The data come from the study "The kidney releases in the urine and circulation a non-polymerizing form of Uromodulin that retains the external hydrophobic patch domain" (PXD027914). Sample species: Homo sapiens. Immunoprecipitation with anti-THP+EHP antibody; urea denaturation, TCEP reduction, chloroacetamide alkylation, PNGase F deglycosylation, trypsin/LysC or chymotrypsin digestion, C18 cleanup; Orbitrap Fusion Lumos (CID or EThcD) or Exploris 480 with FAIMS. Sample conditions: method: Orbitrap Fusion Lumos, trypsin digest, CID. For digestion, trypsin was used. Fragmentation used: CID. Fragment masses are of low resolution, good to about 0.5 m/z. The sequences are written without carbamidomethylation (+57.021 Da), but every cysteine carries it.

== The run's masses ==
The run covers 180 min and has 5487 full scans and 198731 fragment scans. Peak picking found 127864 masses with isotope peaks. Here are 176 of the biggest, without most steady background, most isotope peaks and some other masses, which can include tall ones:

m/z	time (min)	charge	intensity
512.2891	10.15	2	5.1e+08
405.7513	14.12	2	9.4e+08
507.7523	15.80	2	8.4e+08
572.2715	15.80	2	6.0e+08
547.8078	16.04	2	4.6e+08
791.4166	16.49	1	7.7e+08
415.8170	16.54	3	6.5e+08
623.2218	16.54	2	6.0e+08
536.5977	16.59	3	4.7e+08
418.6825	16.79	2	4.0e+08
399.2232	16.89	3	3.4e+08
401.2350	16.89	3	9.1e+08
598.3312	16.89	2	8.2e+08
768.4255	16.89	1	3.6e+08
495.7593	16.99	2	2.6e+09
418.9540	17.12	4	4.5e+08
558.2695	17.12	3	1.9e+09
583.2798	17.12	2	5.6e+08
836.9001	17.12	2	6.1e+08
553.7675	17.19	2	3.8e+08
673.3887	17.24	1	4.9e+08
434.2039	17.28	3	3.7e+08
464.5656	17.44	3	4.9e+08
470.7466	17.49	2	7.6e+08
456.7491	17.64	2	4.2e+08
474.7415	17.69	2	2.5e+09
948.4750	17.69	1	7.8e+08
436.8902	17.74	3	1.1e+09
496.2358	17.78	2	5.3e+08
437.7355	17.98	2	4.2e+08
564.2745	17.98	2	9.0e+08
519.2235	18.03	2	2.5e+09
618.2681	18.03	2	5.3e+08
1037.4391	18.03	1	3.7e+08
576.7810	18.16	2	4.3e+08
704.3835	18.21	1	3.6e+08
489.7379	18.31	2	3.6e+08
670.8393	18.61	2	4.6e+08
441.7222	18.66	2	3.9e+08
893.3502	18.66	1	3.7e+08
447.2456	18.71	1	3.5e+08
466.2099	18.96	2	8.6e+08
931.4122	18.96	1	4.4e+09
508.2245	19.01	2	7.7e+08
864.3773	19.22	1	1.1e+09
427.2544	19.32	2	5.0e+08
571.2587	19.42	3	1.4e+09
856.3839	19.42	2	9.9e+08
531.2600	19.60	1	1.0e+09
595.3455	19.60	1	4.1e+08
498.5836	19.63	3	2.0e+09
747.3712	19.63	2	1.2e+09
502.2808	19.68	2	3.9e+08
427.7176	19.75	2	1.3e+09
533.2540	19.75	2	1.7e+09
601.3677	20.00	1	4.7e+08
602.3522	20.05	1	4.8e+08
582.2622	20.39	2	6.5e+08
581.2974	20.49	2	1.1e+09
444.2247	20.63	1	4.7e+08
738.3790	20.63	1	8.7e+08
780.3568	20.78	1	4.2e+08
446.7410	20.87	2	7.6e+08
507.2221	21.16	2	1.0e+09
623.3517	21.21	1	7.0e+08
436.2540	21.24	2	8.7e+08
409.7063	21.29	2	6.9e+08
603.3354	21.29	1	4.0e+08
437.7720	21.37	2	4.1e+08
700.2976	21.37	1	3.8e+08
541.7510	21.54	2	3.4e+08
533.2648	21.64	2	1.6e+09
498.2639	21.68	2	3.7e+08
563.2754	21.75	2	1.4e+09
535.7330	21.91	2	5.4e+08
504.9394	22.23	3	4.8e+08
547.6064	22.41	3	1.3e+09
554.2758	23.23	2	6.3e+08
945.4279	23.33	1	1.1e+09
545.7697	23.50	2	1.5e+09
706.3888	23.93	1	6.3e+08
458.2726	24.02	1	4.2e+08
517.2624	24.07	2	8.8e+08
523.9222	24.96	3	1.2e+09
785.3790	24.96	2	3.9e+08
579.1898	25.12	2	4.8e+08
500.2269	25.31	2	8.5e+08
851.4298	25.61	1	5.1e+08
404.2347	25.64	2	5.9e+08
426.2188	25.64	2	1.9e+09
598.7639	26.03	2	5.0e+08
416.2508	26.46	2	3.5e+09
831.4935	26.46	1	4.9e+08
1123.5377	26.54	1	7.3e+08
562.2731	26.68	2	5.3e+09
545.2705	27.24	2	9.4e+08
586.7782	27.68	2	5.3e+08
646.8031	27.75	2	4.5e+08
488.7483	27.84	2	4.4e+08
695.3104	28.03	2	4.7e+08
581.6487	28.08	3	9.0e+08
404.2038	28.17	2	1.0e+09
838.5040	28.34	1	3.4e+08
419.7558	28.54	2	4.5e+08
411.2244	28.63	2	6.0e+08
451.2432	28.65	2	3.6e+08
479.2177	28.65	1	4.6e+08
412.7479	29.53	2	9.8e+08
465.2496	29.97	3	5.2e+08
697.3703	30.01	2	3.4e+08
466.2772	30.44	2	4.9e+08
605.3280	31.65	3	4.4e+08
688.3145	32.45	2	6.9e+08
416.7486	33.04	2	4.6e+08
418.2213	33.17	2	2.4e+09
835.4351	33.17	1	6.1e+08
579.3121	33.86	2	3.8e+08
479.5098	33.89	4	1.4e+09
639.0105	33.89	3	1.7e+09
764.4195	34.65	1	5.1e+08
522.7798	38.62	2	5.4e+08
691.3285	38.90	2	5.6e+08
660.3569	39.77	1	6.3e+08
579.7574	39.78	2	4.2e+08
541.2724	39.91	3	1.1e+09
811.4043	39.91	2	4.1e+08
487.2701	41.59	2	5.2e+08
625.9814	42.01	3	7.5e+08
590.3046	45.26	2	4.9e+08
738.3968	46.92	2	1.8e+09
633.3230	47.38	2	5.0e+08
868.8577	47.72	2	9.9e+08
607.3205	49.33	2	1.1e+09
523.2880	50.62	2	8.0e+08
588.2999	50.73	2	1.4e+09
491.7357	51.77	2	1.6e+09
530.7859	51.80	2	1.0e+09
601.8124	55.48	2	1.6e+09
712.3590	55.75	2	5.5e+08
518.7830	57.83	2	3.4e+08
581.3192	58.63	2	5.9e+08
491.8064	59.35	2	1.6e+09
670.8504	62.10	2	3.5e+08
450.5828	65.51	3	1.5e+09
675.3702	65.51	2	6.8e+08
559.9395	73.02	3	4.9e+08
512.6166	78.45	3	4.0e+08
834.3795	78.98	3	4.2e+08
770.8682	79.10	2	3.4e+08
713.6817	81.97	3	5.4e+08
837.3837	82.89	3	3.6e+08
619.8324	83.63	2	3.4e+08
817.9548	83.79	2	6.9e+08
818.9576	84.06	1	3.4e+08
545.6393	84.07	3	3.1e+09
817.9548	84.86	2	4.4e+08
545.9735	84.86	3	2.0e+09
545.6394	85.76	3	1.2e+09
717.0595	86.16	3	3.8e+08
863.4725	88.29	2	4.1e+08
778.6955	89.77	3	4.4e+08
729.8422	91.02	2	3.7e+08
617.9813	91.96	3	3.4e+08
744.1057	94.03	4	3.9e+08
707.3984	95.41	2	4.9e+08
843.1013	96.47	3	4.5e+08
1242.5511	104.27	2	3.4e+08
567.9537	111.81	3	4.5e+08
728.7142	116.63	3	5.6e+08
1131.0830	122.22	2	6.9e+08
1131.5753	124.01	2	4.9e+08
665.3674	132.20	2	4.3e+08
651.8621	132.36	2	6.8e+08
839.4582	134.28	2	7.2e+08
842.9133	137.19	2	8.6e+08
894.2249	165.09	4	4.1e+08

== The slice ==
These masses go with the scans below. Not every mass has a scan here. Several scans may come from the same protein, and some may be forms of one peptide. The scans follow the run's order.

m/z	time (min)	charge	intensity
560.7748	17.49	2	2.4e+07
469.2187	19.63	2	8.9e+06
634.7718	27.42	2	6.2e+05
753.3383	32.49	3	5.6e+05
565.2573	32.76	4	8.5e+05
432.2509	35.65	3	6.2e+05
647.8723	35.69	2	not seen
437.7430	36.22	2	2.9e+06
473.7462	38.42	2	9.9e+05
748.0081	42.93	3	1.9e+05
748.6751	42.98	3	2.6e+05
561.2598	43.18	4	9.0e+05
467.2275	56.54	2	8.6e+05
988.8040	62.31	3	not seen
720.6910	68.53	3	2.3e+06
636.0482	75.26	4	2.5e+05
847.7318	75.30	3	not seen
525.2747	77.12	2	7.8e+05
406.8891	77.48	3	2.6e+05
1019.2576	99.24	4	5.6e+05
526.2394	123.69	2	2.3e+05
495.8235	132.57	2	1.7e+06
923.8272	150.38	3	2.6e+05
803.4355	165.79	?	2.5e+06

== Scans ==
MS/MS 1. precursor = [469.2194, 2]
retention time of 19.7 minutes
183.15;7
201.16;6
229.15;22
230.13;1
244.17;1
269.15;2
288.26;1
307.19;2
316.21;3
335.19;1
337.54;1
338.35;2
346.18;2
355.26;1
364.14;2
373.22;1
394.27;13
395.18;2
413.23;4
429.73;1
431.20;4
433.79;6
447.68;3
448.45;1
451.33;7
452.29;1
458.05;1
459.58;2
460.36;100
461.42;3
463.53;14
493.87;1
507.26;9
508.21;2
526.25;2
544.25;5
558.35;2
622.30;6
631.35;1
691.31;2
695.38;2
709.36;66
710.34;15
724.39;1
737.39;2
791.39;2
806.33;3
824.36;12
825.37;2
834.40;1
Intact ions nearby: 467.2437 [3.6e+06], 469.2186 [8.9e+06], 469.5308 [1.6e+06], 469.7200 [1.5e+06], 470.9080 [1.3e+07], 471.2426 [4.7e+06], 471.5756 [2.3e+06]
Candidate peptides: {"LDSDLSCK": "99%"}
Protein: Pigment epithelium-derived factor (SERPINF1, P36955)
Peaks accounted for: {"201.16": "a2", "229.15": "b2", "307.19": "y2", "316.21": "b3", "394.27": "y3", "395.18": "y3+i", "413.23": "b4-H2O", "431.20": "b4", "460.36": "p-H2O^2", "507.26": "y4", "508.21": "y4+i", "526.25": "b5-H2O", "544.25": "b5", "622.30": "y5", "691.31": "y6-H2O", "709.36": "y6", "710.34": "y6+i", "806.33": "y7-H2O", "824.36": "y7", "825.37": "y7+i"}

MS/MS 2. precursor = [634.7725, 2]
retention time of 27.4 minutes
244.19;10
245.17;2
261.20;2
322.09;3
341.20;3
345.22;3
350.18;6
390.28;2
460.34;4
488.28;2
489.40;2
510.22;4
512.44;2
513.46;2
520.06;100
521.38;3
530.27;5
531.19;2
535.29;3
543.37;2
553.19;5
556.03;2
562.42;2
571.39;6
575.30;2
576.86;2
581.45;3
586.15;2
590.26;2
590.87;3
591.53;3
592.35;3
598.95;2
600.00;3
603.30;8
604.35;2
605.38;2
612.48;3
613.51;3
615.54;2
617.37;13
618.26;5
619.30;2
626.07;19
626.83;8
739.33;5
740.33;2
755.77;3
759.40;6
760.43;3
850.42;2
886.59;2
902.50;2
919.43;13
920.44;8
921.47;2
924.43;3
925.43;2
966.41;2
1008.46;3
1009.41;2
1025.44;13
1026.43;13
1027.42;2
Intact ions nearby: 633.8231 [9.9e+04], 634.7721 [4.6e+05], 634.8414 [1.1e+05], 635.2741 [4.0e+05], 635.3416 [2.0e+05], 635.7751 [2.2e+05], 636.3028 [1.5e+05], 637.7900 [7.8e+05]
Candidate peptides: {"YWCNDGKTPGA": "99%"}
Protein: Lysozyme C (LYZ, P61626)
Peaks accounted for: {"244.19": "y3", "345.22": "y4", "350.18": "b2", "460.34": "y9^2", "510.22": "b3", "530.27": "y6", "531.19": "y6+i", "626.07": "p-H2O^2", "739.33": "b5", "740.33": "b5+i", "759.40": "y8", "760.43": "y8+i", "919.43": "y9", "920.44": "y9+i", "924.43": "b7", "1008.46": "b8-NH3", "1009.41": "b8-NH3+i", "1025.44": "b8"}

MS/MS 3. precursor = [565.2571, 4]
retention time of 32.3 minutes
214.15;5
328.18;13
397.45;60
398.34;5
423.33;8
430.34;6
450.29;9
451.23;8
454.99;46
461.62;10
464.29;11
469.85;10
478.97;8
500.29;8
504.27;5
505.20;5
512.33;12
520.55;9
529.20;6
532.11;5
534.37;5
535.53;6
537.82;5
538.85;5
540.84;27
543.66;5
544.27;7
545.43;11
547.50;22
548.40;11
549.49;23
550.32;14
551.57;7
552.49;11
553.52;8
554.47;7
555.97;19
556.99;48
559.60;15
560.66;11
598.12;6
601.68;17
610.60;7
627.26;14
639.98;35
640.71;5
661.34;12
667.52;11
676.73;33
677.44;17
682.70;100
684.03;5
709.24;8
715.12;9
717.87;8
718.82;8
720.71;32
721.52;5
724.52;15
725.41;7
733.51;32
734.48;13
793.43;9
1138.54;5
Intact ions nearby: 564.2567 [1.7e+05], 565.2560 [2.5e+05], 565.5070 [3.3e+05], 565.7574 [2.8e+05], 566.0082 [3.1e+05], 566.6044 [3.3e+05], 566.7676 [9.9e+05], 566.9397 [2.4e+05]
Candidate peptides: {"VNQDM(ox)CM(ox)KVPDDPEHLAAR": "99%"}
Protein: Lambda-crystallin homolog (CRYL1, Q9Y2S2)
Peaks accounted for: {"214.15": "b2", "397.45": "y7^2", "430.34": "y4", "450.29": "y12^3", "454.99": "y8^2", "512.33": "y9^2", "520.55": "b8^2", "552.49": "y14^3 or y10-NH3^2", "639.98": "y16^3", "682.70": "y17^3", "720.71": "y18^3", "724.52": "b12-H2O^2", "733.51": "b12^2", "793.43": "y7", "1138.54": "b9"}

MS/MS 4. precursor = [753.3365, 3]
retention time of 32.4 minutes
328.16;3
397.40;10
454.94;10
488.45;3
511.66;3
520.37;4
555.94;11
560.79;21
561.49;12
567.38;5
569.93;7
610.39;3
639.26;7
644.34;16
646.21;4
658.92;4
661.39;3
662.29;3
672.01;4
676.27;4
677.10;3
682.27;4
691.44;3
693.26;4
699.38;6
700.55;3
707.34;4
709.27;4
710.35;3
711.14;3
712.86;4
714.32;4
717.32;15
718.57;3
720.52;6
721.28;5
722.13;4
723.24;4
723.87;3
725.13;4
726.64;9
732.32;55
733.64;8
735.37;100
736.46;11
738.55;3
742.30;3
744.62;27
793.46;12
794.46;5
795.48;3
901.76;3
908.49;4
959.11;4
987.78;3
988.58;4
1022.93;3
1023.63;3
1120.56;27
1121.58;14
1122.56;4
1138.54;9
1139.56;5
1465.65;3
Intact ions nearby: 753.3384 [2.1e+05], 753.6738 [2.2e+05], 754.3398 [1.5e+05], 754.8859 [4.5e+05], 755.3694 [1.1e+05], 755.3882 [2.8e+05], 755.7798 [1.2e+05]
The same neutral mass as scan 3, in a different charge state and at about the same time. Shared peaks include that scan's b8^2, b9, b12^2, y7, y7^2 and y8^2.
Candidate peptides: {"VNQDM(ox)CM(ox)KVPDDPEHLAAR": "99%"}
Protein: Lambda-crystallin homolog (CRYL1, Q9Y2S2)
Peaks accounted for: {"397.40": "y7^2", "454.94": "y8^2", "520.37": "b8^2", "560.79": "y10^2 or b9-H2O^2", "567.38": "y5", "569.93": "b9^2", "733.64": "b12^2", "793.46": "y7", "794.46": "y7+i", "908.49": "y8", "959.11": "y16^2", "1022.93": "y17^2", "1120.56": "y10", "1121.58": "y10+i", "1138.54": "b9", "1139.56": "b9+i", "1465.65": "b12"}

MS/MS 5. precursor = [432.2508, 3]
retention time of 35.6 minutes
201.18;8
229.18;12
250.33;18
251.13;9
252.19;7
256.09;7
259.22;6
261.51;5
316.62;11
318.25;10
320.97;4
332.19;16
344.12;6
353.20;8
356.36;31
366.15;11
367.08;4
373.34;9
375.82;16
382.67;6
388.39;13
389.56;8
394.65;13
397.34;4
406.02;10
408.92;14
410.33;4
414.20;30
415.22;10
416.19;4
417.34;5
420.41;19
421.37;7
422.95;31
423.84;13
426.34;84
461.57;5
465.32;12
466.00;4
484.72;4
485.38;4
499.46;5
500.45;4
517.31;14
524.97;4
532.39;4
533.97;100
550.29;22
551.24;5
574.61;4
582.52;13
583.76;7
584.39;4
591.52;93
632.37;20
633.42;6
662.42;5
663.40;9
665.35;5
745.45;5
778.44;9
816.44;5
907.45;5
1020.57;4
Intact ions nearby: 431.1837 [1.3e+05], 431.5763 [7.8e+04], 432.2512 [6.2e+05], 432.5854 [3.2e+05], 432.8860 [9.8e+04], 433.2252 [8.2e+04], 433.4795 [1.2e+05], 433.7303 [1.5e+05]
Candidate peptides: {"IDHLALDEIKK": "99%"}
Protein: Glyoxylate reductase/hydroxypyruvate reductase (GRHPR, Q9UBQ7)
Peaks accounted for: {"201.18": "a2", "229.18": "b2", "259.22": "y4^2", "316.62": "y5^2", "332.19": "b6^2", "356.36": "y9^3", "366.15": "b3", "373.34": "y6^2", "388.39": "y3", "394.65": "y10^3", "408.92": "y7^2", "426.34": "p-H2O^3", "465.32": "y8^2", "517.31": "y4", "533.97": "y9^2", "550.29": "b5", "551.24": "b5+i", "582.52": "y10-H2O^2", "591.52": "y10^2", "632.37": "y5", "633.42": "y5+i", "663.40": "b6", "745.45": "y6", "778.44": "b7", "816.44": "y7", "907.45": "b8", "1020.57": "b9"}

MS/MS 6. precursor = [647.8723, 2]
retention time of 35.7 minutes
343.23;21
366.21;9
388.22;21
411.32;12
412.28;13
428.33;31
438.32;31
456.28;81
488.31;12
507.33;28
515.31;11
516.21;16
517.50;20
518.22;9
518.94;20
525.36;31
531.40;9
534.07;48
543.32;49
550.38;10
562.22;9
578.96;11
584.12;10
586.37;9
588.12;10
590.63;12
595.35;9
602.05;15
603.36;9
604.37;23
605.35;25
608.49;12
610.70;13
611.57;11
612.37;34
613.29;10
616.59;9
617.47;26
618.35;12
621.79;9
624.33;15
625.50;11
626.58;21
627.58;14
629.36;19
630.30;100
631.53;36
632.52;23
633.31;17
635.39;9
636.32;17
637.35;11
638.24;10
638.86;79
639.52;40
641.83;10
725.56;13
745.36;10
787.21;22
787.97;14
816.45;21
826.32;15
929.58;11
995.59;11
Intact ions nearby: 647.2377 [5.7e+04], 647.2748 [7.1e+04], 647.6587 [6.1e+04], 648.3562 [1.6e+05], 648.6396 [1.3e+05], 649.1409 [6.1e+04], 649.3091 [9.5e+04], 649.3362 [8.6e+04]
The same neutral mass as scan 5, in a different charge state and at about the same time. Shared peaks include that scan's b3, b5, y3, y4, y6, y7 and y9^2.
Candidate peptides: {"IDHLALDEIKK": "99%"}
Protein: Glyoxylate reductase/hydroxypyruvate reductase (GRHPR, Q9UBQ7)
Peaks accounted for: {"366.21": "b3", "388.22": "y3", "517.50": "y4", "534.07": "y9^2", "550.38": "b5", "638.86": "p-H2O^2", "745.36": "y6", "816.45": "y7", "929.58": "y8"}

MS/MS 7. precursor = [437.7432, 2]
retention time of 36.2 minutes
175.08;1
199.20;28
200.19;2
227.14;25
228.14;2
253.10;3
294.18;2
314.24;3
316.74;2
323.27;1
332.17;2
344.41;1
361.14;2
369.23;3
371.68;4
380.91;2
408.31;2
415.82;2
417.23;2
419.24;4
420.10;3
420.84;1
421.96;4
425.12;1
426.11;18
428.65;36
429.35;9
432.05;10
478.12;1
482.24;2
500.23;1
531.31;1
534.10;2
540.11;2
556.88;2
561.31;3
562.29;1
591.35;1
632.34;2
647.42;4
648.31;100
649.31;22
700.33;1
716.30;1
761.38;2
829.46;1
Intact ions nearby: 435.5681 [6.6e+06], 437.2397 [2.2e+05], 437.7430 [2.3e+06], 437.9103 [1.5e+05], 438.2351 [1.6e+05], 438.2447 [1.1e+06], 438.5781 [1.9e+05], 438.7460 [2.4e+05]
Candidate peptides: {"IISEAWR": "99%"}
Protein: Lambda-crystallin homolog (CRYL1, Q9Y2S2)
Peaks accounted for: {"199.20": "a2", "227.14": "b2", "314.24": "b3", "361.14": "y2", "428.65": "p-H2O^2", "432.05": "y3", "561.31": "y4", "562.29": "y4+i", "648.31": "y5", "649.31": "y5+i", "761.38": "y6"}

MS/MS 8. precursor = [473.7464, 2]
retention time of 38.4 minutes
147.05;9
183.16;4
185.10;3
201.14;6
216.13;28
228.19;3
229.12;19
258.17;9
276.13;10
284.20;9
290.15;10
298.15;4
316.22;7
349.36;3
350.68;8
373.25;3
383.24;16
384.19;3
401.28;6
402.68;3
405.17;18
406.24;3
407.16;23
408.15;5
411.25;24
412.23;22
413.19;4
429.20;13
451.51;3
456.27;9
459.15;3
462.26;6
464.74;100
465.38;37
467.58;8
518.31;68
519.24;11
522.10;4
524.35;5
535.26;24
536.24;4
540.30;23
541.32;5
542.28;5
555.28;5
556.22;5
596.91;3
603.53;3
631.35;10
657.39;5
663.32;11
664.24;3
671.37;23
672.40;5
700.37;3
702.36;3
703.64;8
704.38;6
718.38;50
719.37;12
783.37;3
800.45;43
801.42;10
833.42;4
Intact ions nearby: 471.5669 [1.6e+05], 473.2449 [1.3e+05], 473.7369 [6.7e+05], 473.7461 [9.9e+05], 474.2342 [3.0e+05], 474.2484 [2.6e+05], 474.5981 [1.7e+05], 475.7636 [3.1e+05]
Candidate peptides: {"LDSIIDDR": "99%"}
Protein: Lambda-crystallin homolog (CRYL1, Q9Y2S2)
Peaks accounted for: {"201.14": "a2", "229.12": "b2", "290.15": "y2", "298.15": "b3-H2O", "401.28": "a4", "405.17": "y3", "406.24": "y3+i", "411.25": "b4-H2O", "429.20": "b4", "464.74": "p-H2O^2", "518.31": "y4", "519.24": "y4+i", "524.35": "b5-H2O", "542.28": "b5", "631.35": "y5", "657.39": "b6", "700.37": "y6-H2O", "718.38": "y6", "719.37": "y6+i", "833.42": "y7"}

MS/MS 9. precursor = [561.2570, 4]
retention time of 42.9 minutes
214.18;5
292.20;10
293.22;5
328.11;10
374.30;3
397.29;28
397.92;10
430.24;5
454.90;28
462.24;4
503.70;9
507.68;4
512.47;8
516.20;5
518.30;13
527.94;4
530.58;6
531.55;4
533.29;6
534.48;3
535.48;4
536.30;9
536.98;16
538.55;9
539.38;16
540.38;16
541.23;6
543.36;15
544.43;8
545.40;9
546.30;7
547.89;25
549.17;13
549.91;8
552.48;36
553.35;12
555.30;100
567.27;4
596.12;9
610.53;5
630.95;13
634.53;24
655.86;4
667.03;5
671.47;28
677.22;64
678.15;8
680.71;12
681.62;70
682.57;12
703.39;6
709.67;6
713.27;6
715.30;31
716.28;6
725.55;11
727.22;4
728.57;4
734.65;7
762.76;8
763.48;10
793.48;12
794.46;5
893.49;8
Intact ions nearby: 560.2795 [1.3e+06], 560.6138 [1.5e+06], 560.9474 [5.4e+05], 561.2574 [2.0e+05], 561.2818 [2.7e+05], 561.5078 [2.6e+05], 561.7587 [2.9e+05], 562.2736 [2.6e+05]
Compared with scan 4, the neutral mass is about 15.99 Da lighter. Shared peaks include scan 4's y5, y7, y7^2 and y8^2. Moved by the same mass, divided by the ion's charge: that scan's b12^2 to 725.55.
Candidate peptides: {"VNQDM(ox)CMKVPDDPEHLAAR": "50%", "VNQDMCM(ox)KVPDDPEHLAAR": "45%"}
Protein: Lambda-crystallin homolog (CRYL1, Q9Y2S2)
Fragments explained for the leading candidate: {"214.18": "b2", "397.29": "y7^2", "430.24": "y4", "454.90": "y8^2", "512.47": "y9^2 or b8^2", "567.27": "y5", "596.12": "y15^3", "634.53": "y16^3", "677.22": "y17^3", "715.30": "y18^3", "725.55": "b12^2", "793.48": "y7", "794.46": "y7+i", "893.49": "y15^2"}

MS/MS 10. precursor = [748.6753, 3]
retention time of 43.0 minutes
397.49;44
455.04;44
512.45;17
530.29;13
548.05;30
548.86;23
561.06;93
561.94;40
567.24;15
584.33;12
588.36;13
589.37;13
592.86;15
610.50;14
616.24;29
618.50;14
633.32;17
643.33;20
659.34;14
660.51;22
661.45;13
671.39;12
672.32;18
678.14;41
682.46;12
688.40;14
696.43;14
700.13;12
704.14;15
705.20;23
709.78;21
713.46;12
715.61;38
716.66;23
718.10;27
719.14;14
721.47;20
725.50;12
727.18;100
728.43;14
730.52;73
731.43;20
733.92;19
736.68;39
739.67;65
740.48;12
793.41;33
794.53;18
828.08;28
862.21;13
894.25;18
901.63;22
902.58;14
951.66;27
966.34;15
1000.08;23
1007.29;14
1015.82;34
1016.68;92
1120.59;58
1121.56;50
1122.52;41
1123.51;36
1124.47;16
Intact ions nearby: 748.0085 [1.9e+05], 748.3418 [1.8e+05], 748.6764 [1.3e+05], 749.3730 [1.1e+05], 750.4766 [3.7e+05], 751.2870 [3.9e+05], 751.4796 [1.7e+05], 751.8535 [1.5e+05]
Candidate peptides: {"VNQDMCM(ox)KVPDDPEHLAAR as its M+2 isotope": "35%", "VNQDM(ox)CMKVPDDPEHLAAR as its M+2 isotope": "20%"}
Protein: Lambda-crystallin homolog (CRYL1, Q9Y2S2), if the peptide is right
Fragments explained for the leading candidate: {"397.49": "y7^2", "455.04": "y8^2", "512.45": "y9^2 or b8^2", "561.06": "y10^2", "567.24": "y5", "588.36": "b5", "610.50": "y11^2 or b10^2", "696.43": "y6", "725.50": "b12^2", "793.41": "y7", "794.53": "y7+i", "828.08": "y14^2", "1120.59": "y10", "1121.56": "y10+i"}

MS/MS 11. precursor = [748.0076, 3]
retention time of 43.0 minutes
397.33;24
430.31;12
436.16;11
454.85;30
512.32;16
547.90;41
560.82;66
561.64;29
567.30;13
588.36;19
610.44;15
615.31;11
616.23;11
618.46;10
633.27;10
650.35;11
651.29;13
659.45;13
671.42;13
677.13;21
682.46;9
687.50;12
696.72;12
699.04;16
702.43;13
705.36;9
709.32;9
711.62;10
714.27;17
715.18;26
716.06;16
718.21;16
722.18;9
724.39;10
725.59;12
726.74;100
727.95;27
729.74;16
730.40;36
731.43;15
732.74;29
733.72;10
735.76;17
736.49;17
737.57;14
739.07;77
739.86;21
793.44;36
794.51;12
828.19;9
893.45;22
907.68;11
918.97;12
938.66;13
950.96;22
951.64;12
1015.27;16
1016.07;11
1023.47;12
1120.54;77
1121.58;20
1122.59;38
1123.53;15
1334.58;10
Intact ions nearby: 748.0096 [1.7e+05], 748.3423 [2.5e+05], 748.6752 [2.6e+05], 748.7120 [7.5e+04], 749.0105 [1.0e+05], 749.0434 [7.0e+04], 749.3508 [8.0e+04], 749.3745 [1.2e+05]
Relative to scan 4, the neutral mass is about 15.99 Da lighter. The peaks in common include that scan's y5, y7, y7^2, y8^2 and y10. Moved by the same mass, divided by the ion's charge: scan 4's b9 to 1122.59, b12^2 to 725.59, y16^2 to 950.96, y17^2 to 1015.27.
Candidate peptides: {"VNQDMCM(ox)KVPDDPEHLAAR": "55%", "VNQDM(ox)CMKVPDDPEHLAAR": "45%"}
Protein: Lambda-crystallin homolog (CRYL1, Q9Y2S2)
Fragments explained for the leading candidate: {"397.33": "y7^2", "430.31": "y4", "454.85": "y8^2", "512.32": "y9^2 or b8^2", "560.82": "y10^2", "567.30": "y5", "588.36": "b5", "610.44": "b10^2 or y11^2", "725.59": "b12^2", "730.40": "b6-H2O", "731.43": "b6-H2O+i", "739.07": "y13-H2O^2", "793.44": "y7", "794.51": "y7+i", "828.19": "y14^2", "893.45": "y15^2", "950.96": "y16^2", "1015.27": "y17^2", "1023.47": "b8 or y9", "1120.54": "y10", "1121.58": "y10+i", "1122.59": "b9", "1123.53": "b9+i", "1334.58": "b11"}

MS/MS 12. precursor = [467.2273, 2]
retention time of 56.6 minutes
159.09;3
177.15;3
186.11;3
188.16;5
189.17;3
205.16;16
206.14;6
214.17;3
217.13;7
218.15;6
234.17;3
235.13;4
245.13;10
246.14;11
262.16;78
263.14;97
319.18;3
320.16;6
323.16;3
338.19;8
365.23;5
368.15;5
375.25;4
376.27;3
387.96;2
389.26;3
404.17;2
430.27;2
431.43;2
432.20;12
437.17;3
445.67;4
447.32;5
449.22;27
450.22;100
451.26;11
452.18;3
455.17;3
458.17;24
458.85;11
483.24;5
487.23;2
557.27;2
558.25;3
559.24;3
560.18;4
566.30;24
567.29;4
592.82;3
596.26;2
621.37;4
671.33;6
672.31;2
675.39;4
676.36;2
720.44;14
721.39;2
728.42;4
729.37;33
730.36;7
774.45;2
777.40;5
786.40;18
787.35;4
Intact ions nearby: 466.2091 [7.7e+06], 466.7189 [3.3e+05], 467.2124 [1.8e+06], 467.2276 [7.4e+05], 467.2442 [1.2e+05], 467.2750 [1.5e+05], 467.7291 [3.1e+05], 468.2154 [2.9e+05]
Candidate peptides: {"FGYDLYR": "98%"}
Protein: Pigment epithelium-derived factor (SERPINF1, P36955)
Peaks accounted for: {"177.15": "a2", "205.16": "b2", "320.16": "y2-H2O", "338.19": "y2", "368.15": "b3", "451.26": "y3", "452.18": "y3+i", "458.17": "p-H2O^2", "483.24": "b4", "566.30": "y4", "567.29": "y4+i", "596.26": "b5", "729.37": "y5", "730.36": "y5+i", "786.40": "y6", "787.35": "y6+i"}

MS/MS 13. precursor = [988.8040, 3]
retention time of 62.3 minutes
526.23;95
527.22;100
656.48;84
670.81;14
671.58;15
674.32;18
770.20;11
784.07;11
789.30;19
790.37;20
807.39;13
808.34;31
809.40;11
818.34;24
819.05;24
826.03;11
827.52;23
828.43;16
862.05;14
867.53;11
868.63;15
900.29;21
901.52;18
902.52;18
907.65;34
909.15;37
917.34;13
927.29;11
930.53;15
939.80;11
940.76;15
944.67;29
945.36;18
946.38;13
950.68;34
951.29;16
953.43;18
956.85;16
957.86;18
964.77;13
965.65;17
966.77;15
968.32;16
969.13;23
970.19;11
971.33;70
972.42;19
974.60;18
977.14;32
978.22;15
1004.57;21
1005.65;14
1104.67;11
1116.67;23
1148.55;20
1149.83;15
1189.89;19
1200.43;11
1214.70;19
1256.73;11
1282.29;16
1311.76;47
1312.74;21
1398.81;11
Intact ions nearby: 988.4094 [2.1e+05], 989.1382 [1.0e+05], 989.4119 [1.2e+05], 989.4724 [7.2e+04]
Candidate peptides: {"DEGTYTCALHHSGHSPPISSQN(deam)VTVLR": "70%", "DEGTYTCALHHSGHSPPISSQ(deam)NVTVLR": "20%"}
Protein: Thy-1 membrane glycoprotein (THY1, P04216)
Fragments explained for the leading candidate: {"656.48": "y12^2", "784.07": "b14^2", "818.34": "b15-H2O^2", "827.52": "b15^2", "907.65": "y25^3", "909.15": "y17^2", "950.68": "y26^3", "1004.57": "y9", "1005.65": "y9+i", "1148.55": "b10", "1149.83": "y21^2", "1200.43": "y22^2", "1214.70": "y11", "1311.76": "y12", "1312.74": "y12+i", "1398.81": "y13"}

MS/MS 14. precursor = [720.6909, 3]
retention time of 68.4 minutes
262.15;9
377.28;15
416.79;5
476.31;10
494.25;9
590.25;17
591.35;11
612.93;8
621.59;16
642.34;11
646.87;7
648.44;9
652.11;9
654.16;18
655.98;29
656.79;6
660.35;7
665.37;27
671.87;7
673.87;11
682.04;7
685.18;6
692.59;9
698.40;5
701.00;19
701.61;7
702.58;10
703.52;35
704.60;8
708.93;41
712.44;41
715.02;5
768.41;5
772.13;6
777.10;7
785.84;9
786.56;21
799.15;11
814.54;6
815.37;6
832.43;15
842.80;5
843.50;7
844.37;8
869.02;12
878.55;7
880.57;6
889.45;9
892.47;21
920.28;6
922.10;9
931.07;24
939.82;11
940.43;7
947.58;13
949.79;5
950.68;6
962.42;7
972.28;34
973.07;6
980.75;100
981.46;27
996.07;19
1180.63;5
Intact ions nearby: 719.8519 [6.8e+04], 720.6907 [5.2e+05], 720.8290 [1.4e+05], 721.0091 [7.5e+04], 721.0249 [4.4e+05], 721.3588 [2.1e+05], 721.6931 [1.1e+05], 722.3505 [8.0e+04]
Candidate peptides: {"TVVTYHIPQN(deam)SSLENVDSR": "70%", "TVVTYHIPQ(deam)NSSLENVDSR": "25%"}
Protein: ICOS ligand (ICOSLG, O75144)
Fragments explained for the leading candidate: {"262.15": "y2", "377.28": "y3", "416.79": "y7^2", "476.31": "y4", "590.25": "y5", "621.59": "b11^2", "654.16": "y17^3", "655.98": "b12-H2O^2", "673.87": "y12^2", "712.44": "b13-H2O^2", "785.84": "b14^2", "799.15": "y14^2", "832.43": "y7", "880.57": "y15^2", "892.47": "b16^2", "922.10": "y16-H2O^2", "931.07": "y16^2", "980.75": "y17^2"}

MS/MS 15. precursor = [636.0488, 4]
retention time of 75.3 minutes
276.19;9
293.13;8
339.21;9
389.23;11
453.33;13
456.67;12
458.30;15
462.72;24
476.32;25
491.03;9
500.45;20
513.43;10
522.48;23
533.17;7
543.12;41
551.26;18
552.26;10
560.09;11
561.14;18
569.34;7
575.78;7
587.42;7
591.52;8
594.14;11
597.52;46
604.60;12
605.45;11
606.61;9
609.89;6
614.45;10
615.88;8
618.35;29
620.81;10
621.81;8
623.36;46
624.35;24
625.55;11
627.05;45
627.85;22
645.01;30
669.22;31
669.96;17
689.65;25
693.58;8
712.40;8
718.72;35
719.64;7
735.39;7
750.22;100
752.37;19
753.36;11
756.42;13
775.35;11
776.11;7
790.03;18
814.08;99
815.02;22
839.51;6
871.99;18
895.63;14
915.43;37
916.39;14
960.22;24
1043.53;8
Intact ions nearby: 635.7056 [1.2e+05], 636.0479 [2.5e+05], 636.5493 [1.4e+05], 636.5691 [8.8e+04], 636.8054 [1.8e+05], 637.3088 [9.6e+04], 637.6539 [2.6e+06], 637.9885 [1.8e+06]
Candidate peptides: {"LDCRHEN(deam)TSSSPIQYEFSLTR": "65%"}
Protein: Thy-1 membrane glycoprotein (THY1, P04216), if the peptide is right
Peaks accounted for: {"276.19": "y2", "389.23": "y3 or b3", "458.30": "y4-H2O or y7^2", "476.32": "y4", "500.45": "b13^3", "522.48": "y8^2", "543.12": "b14^3", "597.52": "b15^3", "623.36": "y5", "624.35": "y5+i", "627.05": "y10^2", "645.01": "b11^2", "693.58": "b12^2", "718.72": "y18^3 or b18^3", "735.39": "y6-NH3", "750.22": "b13^2", "752.37": "y6", "753.36": "y6+i", "814.08": "b14^2", "895.63": "b15^2", "915.43": "y7", "916.39": "y7+i", "960.22": "b16^2", "1043.53": "y8"}

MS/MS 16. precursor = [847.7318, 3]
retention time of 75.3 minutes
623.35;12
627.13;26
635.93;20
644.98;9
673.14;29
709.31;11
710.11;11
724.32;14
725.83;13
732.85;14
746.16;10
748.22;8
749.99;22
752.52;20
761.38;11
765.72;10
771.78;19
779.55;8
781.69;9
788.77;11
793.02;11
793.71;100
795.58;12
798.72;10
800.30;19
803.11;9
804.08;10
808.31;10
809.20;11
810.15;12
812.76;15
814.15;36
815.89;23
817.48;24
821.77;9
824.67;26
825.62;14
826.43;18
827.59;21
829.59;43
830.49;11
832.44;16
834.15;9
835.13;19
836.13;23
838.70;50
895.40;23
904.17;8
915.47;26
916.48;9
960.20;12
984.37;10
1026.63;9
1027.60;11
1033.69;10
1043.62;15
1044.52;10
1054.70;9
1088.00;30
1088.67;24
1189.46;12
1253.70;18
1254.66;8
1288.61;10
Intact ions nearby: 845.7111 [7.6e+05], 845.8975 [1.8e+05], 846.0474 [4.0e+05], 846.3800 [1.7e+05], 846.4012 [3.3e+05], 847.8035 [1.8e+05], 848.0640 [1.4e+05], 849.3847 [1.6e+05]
Candidate peptides: {"LDCRHEN(deam)TSSSPIQYEFSLTR": "65%"}
Protein: Thy-1 membrane glycoprotein (THY1, P04216), if the peptide is right
Peaks accounted for: {"623.35": "y5", "644.98": "b11^2", "749.99": "b13^2", "752.52": "y6", "814.15": "b14^2", "895.40": "b15^2", "915.47": "y7", "916.48": "y7+i", "960.20": "b16^2", "1027.60": "b8", "1033.69": "b17^2", "1043.62": "y8", "1044.52": "y8+i", "1253.70": "y10", "1254.66": "y10+i", "1288.61": "b11"}

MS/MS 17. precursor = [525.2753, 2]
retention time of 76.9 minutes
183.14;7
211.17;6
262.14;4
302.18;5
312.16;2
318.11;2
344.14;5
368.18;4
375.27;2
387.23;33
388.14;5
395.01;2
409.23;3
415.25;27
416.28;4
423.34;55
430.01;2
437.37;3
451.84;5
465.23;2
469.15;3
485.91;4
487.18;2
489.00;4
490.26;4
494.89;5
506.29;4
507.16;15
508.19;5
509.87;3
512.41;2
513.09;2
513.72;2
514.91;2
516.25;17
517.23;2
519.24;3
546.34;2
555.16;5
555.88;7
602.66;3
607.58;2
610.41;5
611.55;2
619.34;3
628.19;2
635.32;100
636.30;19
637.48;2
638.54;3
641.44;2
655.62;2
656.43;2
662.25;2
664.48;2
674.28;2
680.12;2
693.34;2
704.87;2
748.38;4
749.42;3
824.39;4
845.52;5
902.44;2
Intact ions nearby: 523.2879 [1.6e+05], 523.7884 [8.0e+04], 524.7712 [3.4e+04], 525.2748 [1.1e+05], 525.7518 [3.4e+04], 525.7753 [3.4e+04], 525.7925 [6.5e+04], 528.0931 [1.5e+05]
Candidate peptides: {"FGPIPEFSR": "99%"}
Protein: Lambda-crystallin homolog (CRYL1, Q9Y2S2)
Peaks accounted for: {"262.14": "y2", "302.18": "b3", "387.23": "a4", "409.23": "y3", "415.25": "b4", "416.28": "b4+i", "423.34": "y7^2", "512.41": "b5", "516.25": "p-H2O^2", "635.32": "y5", "636.30": "y5+i", "748.38": "y6", "845.52": "y7"}

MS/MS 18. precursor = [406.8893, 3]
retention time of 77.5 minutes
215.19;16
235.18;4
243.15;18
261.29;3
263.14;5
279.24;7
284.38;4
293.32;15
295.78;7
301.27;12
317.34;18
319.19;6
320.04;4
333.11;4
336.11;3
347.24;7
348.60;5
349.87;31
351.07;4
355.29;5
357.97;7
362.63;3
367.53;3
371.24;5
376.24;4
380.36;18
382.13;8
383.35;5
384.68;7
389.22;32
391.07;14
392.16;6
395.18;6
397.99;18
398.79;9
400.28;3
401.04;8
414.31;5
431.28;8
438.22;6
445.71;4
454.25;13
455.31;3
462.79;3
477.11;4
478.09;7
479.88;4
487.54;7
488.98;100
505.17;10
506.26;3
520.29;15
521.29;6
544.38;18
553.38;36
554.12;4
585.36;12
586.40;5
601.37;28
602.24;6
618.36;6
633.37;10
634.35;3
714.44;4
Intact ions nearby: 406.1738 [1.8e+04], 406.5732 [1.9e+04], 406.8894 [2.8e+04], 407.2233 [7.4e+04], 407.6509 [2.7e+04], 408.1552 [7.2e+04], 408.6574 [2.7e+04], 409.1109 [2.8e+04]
Candidate peptides: {"LEDFIFAHVK": "99%"}
Protein: PDZ domain-containing protein GIPC2 (GIPC2, Q8TF65) (or a close relative)
Peaks accounted for: {"215.19": "a2", "243.15": "b2", "301.27": "y5^2", "454.25": "y4", "455.31": "y4+i", "488.98": "y8^2", "505.17": "b4", "506.26": "b4+i", "544.38": "y9-H2O^2", "553.38": "y9^2", "601.37": "y5", "602.24": "y5+i", "618.36": "b5", "714.44": "y6"}

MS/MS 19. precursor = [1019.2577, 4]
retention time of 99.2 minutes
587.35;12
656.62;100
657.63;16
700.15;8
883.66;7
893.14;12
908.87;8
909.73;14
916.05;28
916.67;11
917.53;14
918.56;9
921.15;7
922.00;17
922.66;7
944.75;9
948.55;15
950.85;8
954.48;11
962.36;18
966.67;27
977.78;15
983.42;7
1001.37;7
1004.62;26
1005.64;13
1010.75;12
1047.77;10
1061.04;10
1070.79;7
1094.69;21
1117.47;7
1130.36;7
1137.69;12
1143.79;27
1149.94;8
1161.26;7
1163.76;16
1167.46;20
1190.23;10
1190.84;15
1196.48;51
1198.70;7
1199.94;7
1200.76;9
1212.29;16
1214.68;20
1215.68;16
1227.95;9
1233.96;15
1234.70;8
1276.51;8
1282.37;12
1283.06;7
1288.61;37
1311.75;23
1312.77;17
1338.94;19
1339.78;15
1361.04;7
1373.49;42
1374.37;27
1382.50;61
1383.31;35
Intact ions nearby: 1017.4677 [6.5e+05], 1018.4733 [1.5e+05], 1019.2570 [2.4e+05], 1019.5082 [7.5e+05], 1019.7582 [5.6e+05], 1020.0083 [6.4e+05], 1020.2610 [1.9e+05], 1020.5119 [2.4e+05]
Candidate peptides: {"VLYLSAFTSKDEGTYTCALHHSGHSPPISSQN(deam)VTVLR": "65%", "VLYLSAFTSKDEGTYTCALHHSGHSPPISSQ(deam)NVTVLR": "20%"}
Protein: Thy-1 membrane glycoprotein (THY1, P04216)
Fragments explained for the leading candidate: {"587.35": "y5", "656.62": "y12^2", "700.15": "y13^2", "917.53": "y8", "918.56": "y8+i", "922.00": "b25^3", "954.48": "b26^3 or a9", "977.78": "y18^2", "1004.62": "y9 or b18^2", "1117.47": "y10", "1149.94": "y21^2", "1196.48": "b33^3", "1214.68": "y11", "1215.68": "y11+i", "1233.96": "y34^3", "1311.75": "y12", "1312.77": "y12+i", "1338.94": "b24^2", "1361.04": "y25^2", "1373.49": "b25-H2O^2", "1382.50": "b25^2"}

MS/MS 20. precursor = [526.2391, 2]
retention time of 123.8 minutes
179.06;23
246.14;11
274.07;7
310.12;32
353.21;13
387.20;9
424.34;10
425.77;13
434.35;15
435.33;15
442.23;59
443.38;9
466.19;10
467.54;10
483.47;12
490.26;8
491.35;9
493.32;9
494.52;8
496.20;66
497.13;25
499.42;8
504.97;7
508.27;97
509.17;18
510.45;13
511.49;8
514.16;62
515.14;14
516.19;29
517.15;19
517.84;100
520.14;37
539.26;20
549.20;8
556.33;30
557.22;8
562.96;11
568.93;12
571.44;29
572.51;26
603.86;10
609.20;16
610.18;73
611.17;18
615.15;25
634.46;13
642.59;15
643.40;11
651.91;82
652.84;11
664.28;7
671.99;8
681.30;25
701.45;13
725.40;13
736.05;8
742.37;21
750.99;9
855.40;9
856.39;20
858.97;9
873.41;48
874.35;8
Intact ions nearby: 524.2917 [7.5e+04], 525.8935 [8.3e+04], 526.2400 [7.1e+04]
Candidate peptides: {"GISLANWMC": "99%"}
Protein: Lysozyme C (LYZ, P61626)
Peaks accounted for: {"179.06": "y1", "310.12": "y2", "353.21": "b4-H2O", "424.34": "b5-H2O", "442.23": "b5", "443.38": "b5+i", "496.20": "y3", "497.13": "y3+i", "539.26": "b6-NH3", "556.33": "b6", "557.22": "b6+i", "610.18": "y4", "611.17": "y4+i", "664.28": "y5-NH3", "681.30": "y5", "725.40": "b7-NH3", "742.37": "b7", "855.40": "b8-H2O", "856.39": "b8-NH3", "873.41": "b8", "874.35": "b8+i"}

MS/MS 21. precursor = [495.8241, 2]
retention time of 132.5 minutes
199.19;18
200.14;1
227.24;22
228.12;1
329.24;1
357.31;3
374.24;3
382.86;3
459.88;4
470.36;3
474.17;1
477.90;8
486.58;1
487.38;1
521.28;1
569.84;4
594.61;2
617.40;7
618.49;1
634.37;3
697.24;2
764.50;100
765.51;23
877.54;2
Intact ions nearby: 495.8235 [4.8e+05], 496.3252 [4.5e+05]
Candidate peptides: {"IIFFLPLK": "99%"}
Protein: Pigment epithelium-derived factor (SERPINF1, P36955)
Peaks accounted for: {"199.19": "a2", "227.24": "b2", "357.31": "y3", "374.24": "b3", "382.86": "y6^2", "470.36": "y4", "521.28": "b4", "617.40": "y5", "618.49": "y5+i", "634.37": "b5", "764.50": "y6", "765.51": "y6+i"}

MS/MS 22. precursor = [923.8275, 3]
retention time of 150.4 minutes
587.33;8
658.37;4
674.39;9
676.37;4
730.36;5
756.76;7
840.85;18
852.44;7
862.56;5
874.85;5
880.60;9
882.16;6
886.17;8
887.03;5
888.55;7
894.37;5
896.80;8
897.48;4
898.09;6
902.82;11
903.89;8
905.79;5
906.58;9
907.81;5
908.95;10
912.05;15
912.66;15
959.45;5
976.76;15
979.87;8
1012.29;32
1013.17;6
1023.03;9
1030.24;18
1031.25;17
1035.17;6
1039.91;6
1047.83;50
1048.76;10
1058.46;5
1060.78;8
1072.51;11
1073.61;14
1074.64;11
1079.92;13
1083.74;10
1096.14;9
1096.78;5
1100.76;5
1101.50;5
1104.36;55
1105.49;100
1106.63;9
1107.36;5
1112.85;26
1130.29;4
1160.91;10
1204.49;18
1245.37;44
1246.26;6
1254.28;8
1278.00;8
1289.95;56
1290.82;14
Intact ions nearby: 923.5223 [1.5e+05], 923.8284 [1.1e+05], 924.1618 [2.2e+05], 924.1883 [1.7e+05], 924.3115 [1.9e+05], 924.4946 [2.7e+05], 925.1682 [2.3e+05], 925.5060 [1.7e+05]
Candidate peptides: {"NTM(ox)SLLAANNLLAGLRGEPMPSELKL": "90%"}
Protein: Glyoxylate reductase/hydroxypyruvate reductase (GRHPR, Q9UBQ7)
Peaks accounted for: {"658.37": "b6-H2O", "676.37": "b6", "730.36": "b7-NH3", "862.56": "y16^2", "897.48": "y8-NH3", "976.76": "y18^2", "1012.29": "y19^2", "1047.83": "y20^2", "1100.76": "y10", "1104.36": "y21^2", "1160.91": "y22^2", "1204.49": "y23^2", "1278.00": "y24^2"}

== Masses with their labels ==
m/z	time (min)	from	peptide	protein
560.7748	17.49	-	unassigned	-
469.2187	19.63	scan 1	LDSDLSCK	SERPINF1
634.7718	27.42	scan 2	YWCNDGKTPGA	LYZ
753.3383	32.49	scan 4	VNQDM(ox)CM(ox)KVPDDPEHLAAR	CRYL1
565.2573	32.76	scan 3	VNQDM(ox)CM(ox)KVPDDPEHLAAR	CRYL1
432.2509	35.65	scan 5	IDHLALDEIKK	GRHPR
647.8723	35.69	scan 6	IDHLALDEIKK	GRHPR
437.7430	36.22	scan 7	IISEAWR	CRYL1
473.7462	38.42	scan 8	LDSIIDDR	CRYL1
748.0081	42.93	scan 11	VNQDMCM(ox)KVPDDPEHLAAR (site uncertain)	CRYL1
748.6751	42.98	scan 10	VNQDMCM(ox)KVPDDPEHLAAR as its M+2 isotope (only a guess)	CRYL1, if the peptide is right
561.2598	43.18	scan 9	VNQDM(ox)CMKVPDDPEHLAAR (site uncertain)	CRYL1
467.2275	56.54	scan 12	FGYDLYR	SERPINF1
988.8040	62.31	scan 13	DEGTYTCALHHSGHSPPISSQN(deam)VTVLR (site uncertain)	THY1
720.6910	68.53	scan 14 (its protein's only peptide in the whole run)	TVVTYHIPQN(deam)SSLENVDSR (site uncertain)	ICOSLG (rests on one peptide)
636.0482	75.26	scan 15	LDCRHEN(deam)TSSSPIQYEFSLTR (uncertain)	THY1, if the peptide is right
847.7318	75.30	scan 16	LDCRHEN(deam)TSSSPIQYEFSLTR (uncertain)	THY1, if the peptide is right
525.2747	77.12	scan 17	FGPIPEFSR	CRYL1
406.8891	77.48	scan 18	LEDFIFAHVK	GIPC2 (or a close relative)
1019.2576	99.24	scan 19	VLYLSAFTSKDEGTYTCALHHSGHSPPISSQN(deam)VTVLR (site uncertain)	THY1
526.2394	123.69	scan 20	GISLANWMC	LYZ
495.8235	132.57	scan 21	IIFFLPLK	SERPINF1
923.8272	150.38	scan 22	NTM(ox)SLLAANNLLAGLRGEPMPSELKL	GRHPR
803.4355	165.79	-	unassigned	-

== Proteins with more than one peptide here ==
- Scans 1, 12 and 21: 3 peptides of Pigment epithelium-derived factor (SERPINF1, P36955). These scans cover residues 61-67, 255-262 and 274-281 of its 418 residues.
- Scans 2 and 20: 2 peptides of Lysozyme C (LYZ, P61626). These scans cover residues 40-48 and 81-91 of its 148 residues.
- Scans 3, 4, 7, 8, 9, 11 and 17: 4 peptides of Lambda-crystallin homolog (CRYL1, Q9Y2S2). These scans cover residues 109-116, 202-208, 266-274 and 280-298 of its 319 residues. Scan 10 may belong here too.
- Scans 5, 6 and 22: 2 peptides of Glyoxylate reductase/hydroxypyruvate reductase (GRHPR, Q9UBQ7). These scans cover residues 85-95 and 303-328 of its 328 residues.
- Scans 13 and 19: 2 peptides of Thy-1 membrane glycoprotein (THY1, P04216). These scans cover residues 88-124 of its 161 residues. Scans 15 and 16 may belong here too.